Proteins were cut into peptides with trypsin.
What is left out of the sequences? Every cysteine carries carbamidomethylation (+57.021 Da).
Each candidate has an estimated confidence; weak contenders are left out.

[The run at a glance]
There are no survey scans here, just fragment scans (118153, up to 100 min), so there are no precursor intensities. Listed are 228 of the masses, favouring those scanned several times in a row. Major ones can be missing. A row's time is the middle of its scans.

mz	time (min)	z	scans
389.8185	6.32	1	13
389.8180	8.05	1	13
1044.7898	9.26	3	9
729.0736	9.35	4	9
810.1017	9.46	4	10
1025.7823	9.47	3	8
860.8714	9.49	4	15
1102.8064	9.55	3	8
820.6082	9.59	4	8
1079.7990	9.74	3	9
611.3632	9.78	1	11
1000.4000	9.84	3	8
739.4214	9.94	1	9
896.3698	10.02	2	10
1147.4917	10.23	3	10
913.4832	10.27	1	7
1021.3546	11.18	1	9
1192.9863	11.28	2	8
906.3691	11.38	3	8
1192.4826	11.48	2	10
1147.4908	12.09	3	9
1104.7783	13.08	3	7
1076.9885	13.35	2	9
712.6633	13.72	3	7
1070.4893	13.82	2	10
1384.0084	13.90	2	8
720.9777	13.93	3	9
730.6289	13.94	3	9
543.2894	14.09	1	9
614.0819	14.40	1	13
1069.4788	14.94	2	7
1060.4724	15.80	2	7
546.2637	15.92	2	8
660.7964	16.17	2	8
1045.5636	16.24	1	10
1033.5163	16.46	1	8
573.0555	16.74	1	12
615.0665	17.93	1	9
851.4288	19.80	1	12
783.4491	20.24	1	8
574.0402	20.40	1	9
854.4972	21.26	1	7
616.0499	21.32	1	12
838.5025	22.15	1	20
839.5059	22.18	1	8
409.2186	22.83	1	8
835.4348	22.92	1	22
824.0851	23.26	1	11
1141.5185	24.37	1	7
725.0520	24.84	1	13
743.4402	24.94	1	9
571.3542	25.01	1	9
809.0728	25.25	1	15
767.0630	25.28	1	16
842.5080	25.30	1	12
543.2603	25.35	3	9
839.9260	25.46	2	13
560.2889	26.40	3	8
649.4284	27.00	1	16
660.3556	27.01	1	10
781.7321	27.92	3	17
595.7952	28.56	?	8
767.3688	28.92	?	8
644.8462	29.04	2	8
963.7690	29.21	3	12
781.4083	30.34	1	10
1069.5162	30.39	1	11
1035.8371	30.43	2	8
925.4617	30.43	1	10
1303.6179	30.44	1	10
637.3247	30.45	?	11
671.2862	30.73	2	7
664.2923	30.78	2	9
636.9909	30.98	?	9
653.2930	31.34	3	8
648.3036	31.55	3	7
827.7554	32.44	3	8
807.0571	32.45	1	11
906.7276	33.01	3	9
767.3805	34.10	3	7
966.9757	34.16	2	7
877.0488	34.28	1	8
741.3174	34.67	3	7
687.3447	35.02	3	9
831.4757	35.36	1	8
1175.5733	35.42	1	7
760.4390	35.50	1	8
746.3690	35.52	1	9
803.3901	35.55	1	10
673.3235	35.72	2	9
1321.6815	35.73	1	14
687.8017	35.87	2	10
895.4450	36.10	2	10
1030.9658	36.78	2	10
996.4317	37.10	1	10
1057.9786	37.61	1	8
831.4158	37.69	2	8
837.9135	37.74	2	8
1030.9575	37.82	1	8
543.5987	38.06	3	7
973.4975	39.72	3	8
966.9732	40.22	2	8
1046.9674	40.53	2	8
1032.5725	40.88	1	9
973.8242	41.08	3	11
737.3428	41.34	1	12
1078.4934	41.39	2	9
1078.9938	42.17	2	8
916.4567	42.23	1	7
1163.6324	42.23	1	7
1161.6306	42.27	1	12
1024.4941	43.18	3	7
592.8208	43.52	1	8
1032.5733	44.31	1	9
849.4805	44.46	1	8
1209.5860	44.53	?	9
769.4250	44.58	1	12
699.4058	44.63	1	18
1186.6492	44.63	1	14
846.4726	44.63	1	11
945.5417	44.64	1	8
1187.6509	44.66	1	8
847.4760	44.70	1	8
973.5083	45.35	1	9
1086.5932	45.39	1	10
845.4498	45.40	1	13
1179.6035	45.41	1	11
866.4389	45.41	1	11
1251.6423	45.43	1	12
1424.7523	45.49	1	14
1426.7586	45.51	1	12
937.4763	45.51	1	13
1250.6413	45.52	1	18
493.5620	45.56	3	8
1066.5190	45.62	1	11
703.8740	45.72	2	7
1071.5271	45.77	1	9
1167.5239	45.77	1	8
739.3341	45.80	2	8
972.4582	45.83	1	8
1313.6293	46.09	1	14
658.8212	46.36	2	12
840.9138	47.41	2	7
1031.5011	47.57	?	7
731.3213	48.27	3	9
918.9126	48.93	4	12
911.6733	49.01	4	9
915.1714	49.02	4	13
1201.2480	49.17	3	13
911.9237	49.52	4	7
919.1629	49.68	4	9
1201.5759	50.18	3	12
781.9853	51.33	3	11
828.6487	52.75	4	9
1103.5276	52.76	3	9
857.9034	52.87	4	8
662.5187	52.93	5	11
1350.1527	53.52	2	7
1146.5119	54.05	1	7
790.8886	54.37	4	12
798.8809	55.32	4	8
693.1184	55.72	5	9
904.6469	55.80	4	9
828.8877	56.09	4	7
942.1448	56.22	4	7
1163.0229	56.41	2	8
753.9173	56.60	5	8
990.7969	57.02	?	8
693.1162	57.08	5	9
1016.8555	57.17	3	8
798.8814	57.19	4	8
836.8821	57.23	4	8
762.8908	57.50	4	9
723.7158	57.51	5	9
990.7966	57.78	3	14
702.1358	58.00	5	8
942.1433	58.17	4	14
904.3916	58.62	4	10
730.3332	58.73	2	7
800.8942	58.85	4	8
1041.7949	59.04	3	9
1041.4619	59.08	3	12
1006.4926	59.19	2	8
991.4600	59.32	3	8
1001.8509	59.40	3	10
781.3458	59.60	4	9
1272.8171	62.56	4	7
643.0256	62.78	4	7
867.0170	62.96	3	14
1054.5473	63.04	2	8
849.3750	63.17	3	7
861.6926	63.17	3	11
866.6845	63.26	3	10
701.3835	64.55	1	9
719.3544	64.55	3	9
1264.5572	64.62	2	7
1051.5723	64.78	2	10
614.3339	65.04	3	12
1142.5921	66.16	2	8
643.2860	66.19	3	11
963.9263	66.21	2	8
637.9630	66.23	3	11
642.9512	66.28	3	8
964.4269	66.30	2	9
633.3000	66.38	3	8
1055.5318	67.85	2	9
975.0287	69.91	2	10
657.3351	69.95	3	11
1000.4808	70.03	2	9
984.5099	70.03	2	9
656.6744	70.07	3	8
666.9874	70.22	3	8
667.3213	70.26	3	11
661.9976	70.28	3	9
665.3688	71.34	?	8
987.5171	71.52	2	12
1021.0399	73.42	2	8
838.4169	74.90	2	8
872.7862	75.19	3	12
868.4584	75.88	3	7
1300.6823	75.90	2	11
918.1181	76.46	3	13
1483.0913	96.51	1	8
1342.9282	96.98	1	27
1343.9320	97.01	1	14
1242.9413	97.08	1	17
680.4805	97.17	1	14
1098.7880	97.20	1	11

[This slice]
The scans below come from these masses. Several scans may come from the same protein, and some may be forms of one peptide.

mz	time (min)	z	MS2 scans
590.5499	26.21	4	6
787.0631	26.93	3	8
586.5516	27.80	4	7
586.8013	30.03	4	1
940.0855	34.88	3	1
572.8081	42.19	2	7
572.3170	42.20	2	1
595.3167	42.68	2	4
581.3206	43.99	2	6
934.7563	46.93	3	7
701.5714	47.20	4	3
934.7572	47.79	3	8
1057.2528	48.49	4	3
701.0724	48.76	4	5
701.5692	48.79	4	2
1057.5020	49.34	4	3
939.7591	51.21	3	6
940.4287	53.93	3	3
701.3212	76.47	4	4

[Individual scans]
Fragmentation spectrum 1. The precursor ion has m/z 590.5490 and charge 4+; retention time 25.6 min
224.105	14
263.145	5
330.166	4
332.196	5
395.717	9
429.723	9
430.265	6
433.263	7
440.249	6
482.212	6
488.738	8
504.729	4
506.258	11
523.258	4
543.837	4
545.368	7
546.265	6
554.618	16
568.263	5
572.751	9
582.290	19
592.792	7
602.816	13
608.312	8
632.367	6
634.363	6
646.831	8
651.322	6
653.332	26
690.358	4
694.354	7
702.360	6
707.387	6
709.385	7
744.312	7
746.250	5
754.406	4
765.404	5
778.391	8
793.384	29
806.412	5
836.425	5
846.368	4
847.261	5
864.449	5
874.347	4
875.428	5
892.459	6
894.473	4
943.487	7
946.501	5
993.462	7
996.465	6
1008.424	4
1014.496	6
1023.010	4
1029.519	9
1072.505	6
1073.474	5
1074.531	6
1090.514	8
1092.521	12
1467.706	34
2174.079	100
What each peak is: 993.462: y8+; 1090.514: y9+; 1467.706: y12+; 2174.079: y18+; 793.384: b7+; 892.459: b8+; 1072.505: y9-H2O+; 875.428: b8-NH3+; 608.312: PREPQ internal
Peptide matches: {"GQPREPQVYTLPPSREEM(ox)TK": 0.40}

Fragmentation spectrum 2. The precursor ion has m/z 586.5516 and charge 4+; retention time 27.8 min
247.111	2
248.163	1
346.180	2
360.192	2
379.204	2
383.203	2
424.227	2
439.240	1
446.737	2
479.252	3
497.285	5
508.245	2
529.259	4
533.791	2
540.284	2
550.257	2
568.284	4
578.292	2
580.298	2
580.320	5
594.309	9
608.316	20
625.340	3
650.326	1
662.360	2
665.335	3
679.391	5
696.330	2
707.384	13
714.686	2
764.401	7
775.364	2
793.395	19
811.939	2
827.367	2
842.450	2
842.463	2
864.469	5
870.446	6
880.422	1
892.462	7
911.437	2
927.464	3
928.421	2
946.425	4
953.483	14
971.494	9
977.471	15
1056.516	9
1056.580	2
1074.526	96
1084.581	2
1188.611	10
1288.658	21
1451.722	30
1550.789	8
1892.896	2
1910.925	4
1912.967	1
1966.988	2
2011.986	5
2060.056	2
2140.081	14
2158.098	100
What each peak is: 248.163: y2+; 379.204: y3+; 508.245: y4+; 880.422: y7+; 977.471: y8+; 1074.526: y9+; 594.309: y10++; 1288.658: y11+; 1451.722: y12+; 2158.098: y18+; 540.284: y18++++; 439.240: b4+; 568.284: b5+; 665.335: b6+; 793.395: b7+; 892.462: b8+; 446.737: b8++; 1550.789: b14+; 1056.516: y9-H2O+; 529.259: y9-NH3++; 2140.081: y18-H2O+; 864.469: a8+; 383.203: PRE internal; 608.316: PREPQ internal; 696.330: PPSREE internal; 707.384: PREPQV internal
Peptide matches: {"GQPREPQVYTLPPSREEMTK": 0.99}

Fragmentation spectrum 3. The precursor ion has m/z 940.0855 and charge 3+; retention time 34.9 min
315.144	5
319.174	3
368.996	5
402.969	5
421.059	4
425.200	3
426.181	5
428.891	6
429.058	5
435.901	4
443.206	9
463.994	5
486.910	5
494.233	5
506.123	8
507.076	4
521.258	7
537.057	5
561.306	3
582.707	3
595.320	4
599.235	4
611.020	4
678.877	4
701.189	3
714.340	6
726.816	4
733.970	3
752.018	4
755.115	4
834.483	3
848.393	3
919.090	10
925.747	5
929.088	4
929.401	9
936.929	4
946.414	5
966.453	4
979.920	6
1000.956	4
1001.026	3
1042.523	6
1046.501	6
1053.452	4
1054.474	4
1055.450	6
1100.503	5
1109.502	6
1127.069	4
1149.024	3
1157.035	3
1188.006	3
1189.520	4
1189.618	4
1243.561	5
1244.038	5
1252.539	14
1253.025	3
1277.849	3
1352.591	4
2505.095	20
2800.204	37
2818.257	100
What each peak is: none made
Peptide matches: unknown

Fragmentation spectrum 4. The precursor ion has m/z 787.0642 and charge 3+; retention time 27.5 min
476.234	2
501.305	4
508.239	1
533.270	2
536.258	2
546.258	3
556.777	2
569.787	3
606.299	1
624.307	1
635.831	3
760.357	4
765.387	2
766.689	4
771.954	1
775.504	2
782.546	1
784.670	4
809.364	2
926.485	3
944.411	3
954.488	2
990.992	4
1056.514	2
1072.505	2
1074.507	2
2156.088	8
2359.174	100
What each peak is: 508.239: y4+; 1074.507: y9+; 536.258: b9++; 926.485: b16++; 990.992: b17++; 1056.514: b18++; 635.831: y11-H2O++; 2156.088: y18-H2O+; 2359.174: prec+
Peptide matches: {"GQP(ox)REPQVYTLPPSREEMTK": 0.15, "GQPREP(ox)QVYTLPPSREEMTK": 0.15}

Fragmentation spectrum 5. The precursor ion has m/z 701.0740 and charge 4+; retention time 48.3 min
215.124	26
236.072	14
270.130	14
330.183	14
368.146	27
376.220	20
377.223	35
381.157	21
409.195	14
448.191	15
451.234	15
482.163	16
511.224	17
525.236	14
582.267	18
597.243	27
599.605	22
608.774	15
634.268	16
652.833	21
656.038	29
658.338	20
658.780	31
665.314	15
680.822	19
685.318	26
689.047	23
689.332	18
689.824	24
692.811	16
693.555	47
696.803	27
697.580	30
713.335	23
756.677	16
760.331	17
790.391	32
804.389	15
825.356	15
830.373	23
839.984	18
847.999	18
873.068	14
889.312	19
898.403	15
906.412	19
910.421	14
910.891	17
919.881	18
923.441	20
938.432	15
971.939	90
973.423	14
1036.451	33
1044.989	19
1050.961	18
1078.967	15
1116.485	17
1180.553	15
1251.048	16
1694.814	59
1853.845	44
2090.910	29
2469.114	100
What each peak is: 376.220: y3+; 790.391: y6+; 689.332: y11++; 804.389: y13++; 1694.814: y14+; 1044.989: y17++; 713.335: b6+; 658.338: y5-H2O+; 910.421: y7-NH3+; 680.822: y11-NH3++; 1036.451: y17-NH3++; 2469.114: y21-H2O+; 597.243: b5-NH3+; 696.803: prec-NH3++++; 451.234: HEAL internal
Peptide matches: {"WQQGNVFSCSVMHEALHNHYTQK": 0.90}

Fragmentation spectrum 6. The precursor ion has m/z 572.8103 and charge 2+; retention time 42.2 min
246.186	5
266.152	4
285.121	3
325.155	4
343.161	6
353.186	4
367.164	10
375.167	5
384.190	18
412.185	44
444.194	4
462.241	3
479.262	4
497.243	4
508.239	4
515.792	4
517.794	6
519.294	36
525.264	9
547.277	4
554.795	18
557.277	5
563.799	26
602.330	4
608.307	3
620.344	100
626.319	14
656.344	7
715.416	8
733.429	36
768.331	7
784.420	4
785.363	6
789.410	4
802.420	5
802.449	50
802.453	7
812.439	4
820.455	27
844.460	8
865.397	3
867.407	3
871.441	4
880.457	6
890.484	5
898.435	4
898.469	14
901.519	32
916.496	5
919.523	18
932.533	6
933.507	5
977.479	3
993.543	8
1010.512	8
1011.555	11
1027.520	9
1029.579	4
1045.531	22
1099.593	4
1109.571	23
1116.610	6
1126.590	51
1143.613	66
What each peak is: 246.186: y2+; 519.294: y4+; 620.344: y5+; 733.429: y6+; 820.455: y7+; 919.523: y8+; 325.155: b3+; 412.185: b4+; 525.264: b5+; 626.319: b6+; 602.330: y5-H2O+; 715.416: y6-H2O+; 802.449: y7-H2O+; 901.519: y8-H2O+; 1029.579: y9-H2O+; 515.792: y9-NH3++; 508.239: b5-NH3+; 608.307: b6-H2O+; 768.331: b7-H2O+; 384.190: a4+; 563.799: prec-H2O++; 375.167: LTC internal
Peptide matches: {"N(-nh3)QVSLTCLVK": 0.65, "NQ(-nh3)VSLTCLVK": 0.10}

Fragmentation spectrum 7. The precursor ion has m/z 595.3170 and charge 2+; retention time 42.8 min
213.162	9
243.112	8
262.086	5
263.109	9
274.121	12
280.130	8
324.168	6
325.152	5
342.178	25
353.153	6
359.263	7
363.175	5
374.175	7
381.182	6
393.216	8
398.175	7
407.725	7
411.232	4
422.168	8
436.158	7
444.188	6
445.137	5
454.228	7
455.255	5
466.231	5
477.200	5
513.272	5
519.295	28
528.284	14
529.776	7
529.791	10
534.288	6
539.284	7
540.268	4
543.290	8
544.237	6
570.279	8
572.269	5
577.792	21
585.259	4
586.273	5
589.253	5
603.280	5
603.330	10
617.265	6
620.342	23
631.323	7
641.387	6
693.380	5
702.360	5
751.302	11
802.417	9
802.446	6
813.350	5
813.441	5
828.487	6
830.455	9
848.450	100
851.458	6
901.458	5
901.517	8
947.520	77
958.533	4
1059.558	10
What each peak is: 359.263: y3+; 519.295: y4+; 620.342: y5+; 848.450: y7+; 947.520: y8+; 243.112: b2+; 342.178: b3+; 570.279: b5+; 830.455: y7-H2O+; 529.776: y9-NH3++; 324.168: b3-H2O+; 325.152: b3-NH3+; 813.350: b7-H2O+; 262.086: TC internal; 274.121: CL internal
Peptide matches: {"NQVS(fo)LTCLVK": 0.90}

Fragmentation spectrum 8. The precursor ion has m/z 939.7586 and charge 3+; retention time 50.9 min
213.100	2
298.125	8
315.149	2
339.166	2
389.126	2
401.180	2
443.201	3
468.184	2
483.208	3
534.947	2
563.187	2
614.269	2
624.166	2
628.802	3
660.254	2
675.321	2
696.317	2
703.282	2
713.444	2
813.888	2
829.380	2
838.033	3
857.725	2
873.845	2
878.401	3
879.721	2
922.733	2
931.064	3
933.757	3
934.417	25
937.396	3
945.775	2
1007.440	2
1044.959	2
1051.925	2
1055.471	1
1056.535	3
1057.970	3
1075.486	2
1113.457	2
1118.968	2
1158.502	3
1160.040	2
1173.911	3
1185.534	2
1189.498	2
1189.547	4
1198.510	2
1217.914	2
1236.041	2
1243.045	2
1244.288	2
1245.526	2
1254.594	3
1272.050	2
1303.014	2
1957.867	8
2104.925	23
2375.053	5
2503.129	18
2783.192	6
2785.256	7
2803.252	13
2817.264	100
What each peak is: 1056.535: y8+; 628.802: y10++; 1957.867: y16+; 2104.925: y17+; 2375.053: y20+; 2503.129: y21+; 315.149: b2+; 443.201: b3+; 614.269: b5+; 1272.050: b21++; 675.321: y5-NH3+; 1243.045: y21-H2O++; 483.208: b4-NH3+; 696.317: b6-NH3+; 933.757: prec-H2O+++; 2817.264: prec+
Peptide matches: {"WQQGNVFSCSVMHEALHNH(ox)YTQK": 0.15, "WQQGNVFSCSVMHEALH(ox)NHYTQK": 0.15, "WQQGNVFSCSVM(ox)HEALHNHYTQK": 0.05}

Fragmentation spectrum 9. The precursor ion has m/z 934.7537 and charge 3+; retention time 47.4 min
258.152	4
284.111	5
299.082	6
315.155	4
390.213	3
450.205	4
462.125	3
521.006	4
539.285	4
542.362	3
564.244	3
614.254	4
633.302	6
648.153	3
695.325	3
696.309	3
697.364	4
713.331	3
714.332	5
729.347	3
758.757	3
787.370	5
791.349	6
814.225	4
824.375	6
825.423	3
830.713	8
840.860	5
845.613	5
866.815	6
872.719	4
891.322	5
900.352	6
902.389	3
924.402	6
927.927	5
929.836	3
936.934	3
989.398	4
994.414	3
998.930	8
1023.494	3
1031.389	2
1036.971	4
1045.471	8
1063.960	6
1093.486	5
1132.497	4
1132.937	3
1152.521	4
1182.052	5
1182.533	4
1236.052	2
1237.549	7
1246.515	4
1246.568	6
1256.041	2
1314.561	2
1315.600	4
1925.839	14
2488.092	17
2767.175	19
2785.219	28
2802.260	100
What each peak is: 539.285: y4+; 1045.471: y17++; 2488.092: y21+; 713.331: b6+; 1063.960: b18++; 1132.497: b19++; 1023.494: y8-H2O+; 1925.839: y16-NH3+; 1036.971: y17-NH3++; 1236.052: y21-NH3++; 695.325: b6-H2O+; 696.309: b6-NH3+; 1256.041: b21-NH3++; 2802.260: prec+
Peptide matches: {"WQQGNVFSCSVMHEALHN(deam)HYTQK": 0.20, "WQEGNVFSCSVMHEALHNHYTQK": 0.15}

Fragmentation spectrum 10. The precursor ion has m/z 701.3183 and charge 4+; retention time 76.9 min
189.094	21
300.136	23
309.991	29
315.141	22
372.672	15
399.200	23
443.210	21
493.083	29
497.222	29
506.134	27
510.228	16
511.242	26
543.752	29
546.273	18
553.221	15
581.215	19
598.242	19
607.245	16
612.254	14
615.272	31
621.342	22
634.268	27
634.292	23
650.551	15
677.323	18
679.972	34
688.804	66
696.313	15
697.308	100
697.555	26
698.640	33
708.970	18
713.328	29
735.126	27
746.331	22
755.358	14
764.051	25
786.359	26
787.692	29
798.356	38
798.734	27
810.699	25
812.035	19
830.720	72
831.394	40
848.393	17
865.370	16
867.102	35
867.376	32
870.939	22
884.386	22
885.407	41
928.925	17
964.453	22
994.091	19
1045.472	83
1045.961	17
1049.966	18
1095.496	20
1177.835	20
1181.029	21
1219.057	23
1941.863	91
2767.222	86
What each peak is: none made
Peptide matches: unidentified

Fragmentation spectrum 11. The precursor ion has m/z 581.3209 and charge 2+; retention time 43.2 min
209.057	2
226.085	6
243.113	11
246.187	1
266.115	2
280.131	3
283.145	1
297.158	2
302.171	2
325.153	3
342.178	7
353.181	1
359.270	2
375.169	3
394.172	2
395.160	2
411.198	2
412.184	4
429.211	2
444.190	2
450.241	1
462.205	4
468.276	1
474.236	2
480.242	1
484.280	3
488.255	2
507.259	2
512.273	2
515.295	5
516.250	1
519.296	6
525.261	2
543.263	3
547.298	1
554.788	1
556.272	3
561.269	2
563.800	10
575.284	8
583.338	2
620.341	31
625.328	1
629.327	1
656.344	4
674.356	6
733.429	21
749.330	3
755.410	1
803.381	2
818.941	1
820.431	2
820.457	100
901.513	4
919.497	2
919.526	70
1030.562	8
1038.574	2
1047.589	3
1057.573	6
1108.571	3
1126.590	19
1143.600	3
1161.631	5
Against scan 7, this peptide measures about 27.99 Da lighter. Shared peaks include scan 7's b2+, b3+, y3+, y4+ and y5+. Shifted by that mass: scan 7's y7+ to 820.457, y8+ to 919.526.
What each peak is: 359.270: y3+; 519.296: y4+; 620.341: y5+; 733.429: y6+; 820.457: y7+; 919.526: y8+; 1047.589: y9+; 243.113: b2+; 342.178: b3+; 429.211: b4+; 803.381: b7+; 901.513: y8-H2O+; 1030.562: y9-NH3+; 515.295: y9-H2O++; 226.085: b2-NH3+; 325.153: b3-NH3+; 411.198: b4-H2O+; 412.184: b4-NH3+; 525.261: b5-NH3+; 625.328: b6-H2O+; 1161.631: prec+; 302.171: SLT internal; 375.169: LTC internal; 462.205: SLTC internal; 474.236: TCLV internal; 488.255: LTCL internal
Peptide matches: {"NQVSLTCLVK": 0.99}

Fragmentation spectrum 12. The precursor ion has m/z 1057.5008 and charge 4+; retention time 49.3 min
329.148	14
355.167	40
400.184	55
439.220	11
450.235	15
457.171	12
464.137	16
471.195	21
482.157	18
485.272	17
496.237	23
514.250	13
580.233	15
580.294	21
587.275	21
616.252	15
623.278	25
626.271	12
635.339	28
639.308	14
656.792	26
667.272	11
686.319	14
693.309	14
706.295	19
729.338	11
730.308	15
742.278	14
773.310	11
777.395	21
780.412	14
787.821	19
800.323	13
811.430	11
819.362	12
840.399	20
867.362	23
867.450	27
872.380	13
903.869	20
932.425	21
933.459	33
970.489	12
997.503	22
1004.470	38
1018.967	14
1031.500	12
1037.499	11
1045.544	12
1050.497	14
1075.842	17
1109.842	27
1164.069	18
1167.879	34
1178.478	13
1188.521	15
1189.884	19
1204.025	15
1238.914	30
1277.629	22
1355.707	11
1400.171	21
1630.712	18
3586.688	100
What each peak is: 439.220: y3+; 1355.707: y12+; 997.503: y18++; 329.148: b3+; 400.184: b4+; 496.237: b5-NH3+
Peptide matches: {"VDNALQSGNSQESVTEQDSKDSTYSLSSTLTLSKADYEK as its M+1 isotope": 0.25, "VDNALQ(deam)SGNSQESVTEQDSKDSTYSLSSTLTLSKADYEK": 0.20}

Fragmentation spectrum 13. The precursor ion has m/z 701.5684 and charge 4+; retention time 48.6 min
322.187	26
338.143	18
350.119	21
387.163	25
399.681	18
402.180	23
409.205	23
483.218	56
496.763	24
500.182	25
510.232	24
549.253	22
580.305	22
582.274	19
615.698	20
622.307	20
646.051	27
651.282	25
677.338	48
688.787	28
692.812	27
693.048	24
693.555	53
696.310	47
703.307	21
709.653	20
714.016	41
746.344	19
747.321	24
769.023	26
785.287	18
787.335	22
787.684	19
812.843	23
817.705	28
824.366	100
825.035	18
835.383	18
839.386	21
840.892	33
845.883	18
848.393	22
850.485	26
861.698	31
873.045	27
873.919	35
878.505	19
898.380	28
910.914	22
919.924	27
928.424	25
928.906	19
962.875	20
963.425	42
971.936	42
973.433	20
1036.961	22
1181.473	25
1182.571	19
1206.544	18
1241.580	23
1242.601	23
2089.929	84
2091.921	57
What each peak is: none made
Peptide matches: none found

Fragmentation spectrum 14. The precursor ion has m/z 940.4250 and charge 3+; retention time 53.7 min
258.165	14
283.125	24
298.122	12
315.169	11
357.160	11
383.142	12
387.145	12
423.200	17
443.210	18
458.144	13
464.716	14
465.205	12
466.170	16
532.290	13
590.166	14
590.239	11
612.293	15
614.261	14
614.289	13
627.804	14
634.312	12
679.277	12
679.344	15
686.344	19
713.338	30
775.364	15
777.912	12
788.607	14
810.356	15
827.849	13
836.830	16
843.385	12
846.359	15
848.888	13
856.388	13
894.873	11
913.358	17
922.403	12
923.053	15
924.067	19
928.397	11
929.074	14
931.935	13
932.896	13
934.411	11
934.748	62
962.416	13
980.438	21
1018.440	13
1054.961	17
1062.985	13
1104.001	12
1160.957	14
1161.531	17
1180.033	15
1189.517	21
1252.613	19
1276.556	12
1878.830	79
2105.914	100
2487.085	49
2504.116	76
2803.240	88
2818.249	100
What each peak is: none made
Peptide matches: not identified

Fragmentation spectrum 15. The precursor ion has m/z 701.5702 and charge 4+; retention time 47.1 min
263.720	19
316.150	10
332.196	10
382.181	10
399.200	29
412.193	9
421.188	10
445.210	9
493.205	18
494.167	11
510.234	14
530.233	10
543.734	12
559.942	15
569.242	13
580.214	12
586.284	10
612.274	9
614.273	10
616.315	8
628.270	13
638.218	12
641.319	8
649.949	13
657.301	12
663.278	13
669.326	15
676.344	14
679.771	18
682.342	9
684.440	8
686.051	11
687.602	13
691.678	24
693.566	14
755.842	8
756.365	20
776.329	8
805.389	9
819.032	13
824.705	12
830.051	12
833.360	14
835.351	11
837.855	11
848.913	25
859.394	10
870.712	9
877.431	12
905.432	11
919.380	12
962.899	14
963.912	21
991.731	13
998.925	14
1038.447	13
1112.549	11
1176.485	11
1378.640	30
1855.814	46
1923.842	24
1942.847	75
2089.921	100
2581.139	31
What each peak is: none made
Peptide matches: unidentified

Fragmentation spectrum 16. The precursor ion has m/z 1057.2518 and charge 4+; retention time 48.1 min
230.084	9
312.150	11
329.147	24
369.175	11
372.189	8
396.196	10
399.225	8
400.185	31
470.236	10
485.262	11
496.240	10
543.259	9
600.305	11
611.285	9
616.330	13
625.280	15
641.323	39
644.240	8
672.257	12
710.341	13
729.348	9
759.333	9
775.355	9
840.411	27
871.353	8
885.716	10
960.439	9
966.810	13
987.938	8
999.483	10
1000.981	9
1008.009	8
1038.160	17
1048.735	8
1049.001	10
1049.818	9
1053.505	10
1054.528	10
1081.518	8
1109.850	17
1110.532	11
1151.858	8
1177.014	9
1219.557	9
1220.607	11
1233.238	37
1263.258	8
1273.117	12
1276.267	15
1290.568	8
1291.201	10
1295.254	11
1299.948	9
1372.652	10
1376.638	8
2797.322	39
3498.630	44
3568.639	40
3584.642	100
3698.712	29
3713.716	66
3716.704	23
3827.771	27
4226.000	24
What each peak is: 625.280: y5+; 840.411: y7+; 1054.528: y9+; 2797.322: y25+; 1038.160: y28+++; 1109.850: y30+++; 3498.630: y32+; 3713.716: y34+; 1276.267: y35+++; 1299.948: y36+++; 329.147: b3+; 400.185: b4+; 641.323: b6+; 1263.258: b36+++; 1110.532: y20-NH3++; 3568.639: y33-NH3+; 496.240: b5-NH3+; 710.341: b7-H2O+; 3584.642: b34-NH3+; 372.189: a4+
Peptide matches: {"VDNALQSGNSQESVTEQDSKDSTYSLSSTLTLSKADYEK": 0.90}

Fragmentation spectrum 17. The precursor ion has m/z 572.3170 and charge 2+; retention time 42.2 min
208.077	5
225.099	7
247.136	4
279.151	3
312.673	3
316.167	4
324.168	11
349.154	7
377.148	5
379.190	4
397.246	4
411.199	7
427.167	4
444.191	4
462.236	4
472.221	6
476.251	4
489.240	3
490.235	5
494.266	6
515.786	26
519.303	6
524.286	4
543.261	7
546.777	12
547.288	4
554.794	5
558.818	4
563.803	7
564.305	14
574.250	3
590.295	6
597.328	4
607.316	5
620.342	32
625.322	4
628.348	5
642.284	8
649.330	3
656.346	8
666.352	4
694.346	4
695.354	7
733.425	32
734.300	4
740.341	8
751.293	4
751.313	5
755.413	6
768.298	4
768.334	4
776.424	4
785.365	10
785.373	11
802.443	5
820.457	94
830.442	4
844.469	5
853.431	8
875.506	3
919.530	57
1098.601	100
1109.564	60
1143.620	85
What each peak is: none made
Peptide matches: none found

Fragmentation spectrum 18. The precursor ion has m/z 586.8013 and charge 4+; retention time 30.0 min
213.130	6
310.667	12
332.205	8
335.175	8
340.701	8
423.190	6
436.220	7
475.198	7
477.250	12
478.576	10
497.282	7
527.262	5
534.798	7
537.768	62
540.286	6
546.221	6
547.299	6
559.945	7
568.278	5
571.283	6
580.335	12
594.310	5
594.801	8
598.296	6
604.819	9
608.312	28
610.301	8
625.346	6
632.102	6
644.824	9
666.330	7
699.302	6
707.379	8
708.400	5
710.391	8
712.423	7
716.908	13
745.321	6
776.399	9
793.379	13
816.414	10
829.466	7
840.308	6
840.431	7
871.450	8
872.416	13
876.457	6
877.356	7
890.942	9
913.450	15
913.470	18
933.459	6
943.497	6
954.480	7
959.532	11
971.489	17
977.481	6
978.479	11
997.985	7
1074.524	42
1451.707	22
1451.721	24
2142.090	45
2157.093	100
What each peak is: 793.379: y6+; 977.481: y8+; 1074.524: y9+; 537.768: y9++; 594.310: y10++; 644.824: y11++; 1451.721: y12+; 568.278: b5+; 540.286: a5+; 608.312: PREPQ internal; 707.379: PREPQV internal; 978.479: y8+ iso1
Peptide matches: {"GQPREPQVYTLPPSREEMTK as its M+1 isotope": 0.85}

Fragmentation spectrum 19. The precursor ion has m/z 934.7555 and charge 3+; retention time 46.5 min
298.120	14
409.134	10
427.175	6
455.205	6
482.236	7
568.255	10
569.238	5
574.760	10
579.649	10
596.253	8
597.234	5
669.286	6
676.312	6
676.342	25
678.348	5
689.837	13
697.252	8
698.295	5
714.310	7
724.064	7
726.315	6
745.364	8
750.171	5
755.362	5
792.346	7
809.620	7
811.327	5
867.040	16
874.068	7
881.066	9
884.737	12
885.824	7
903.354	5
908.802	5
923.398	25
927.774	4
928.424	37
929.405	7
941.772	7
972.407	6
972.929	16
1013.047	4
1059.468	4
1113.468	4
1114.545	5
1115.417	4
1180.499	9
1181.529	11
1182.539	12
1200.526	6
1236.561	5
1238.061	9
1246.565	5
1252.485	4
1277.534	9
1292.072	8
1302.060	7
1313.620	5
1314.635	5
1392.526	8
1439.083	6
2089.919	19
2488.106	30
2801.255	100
What each peak is: 676.342: y5+; 928.424: y7+; 689.837: y11++; 755.362: y12++; 2089.919: y17+; 2488.106: y21+; 298.120: b2-NH3+; 596.253: b5-H2O+; 597.234: b5-NH3+; 929.405: b16-NH3++; 455.205: SVMH internal
Peptide matches: {"WQQGNVFSCSVMHEALHN(deam)HYTQK": 0.85}

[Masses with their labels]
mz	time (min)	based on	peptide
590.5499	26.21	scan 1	GQPREPQVYTLPPSREEM(ox)TK (only a guess)
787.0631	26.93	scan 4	GQP(ox)REPQVYTLPPSREEMTK (only a guess)
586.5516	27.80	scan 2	GQPREPQVYTLPPSREEMTK
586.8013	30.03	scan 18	GQPREPQVYTLPPSREEMTK as its M+1 isotope
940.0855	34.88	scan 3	unknown
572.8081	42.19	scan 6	N(-nh3)QVSLTCLVK (uncertain)
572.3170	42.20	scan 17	unknown
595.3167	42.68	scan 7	NQVS(fo)LTCLVK
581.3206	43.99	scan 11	NQVSLTCLVK
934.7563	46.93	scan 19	WQQGNVFSCSVMHEALHN(deam)HYTQK
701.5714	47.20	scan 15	unknown
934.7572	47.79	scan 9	WQQGNVFSCSVMHEALHN(deam)HYTQK (only a guess)
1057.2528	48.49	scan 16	VDNALQSGNSQESVTEQDSKDSTYSLSSTLTLSKADYEK
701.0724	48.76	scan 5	WQQGNVFSCSVMHEALHNHYTQK
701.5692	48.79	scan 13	unknown
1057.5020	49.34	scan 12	VDNALQSGNSQESVTEQDSKDSTYSLSSTLTLSKADYEK as its M+1 isotope (only a guess)
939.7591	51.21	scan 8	WQQGNVFSCSVMHEALHNH(ox)YTQK (only a guess)
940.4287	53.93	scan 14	unknown
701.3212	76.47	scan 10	unknown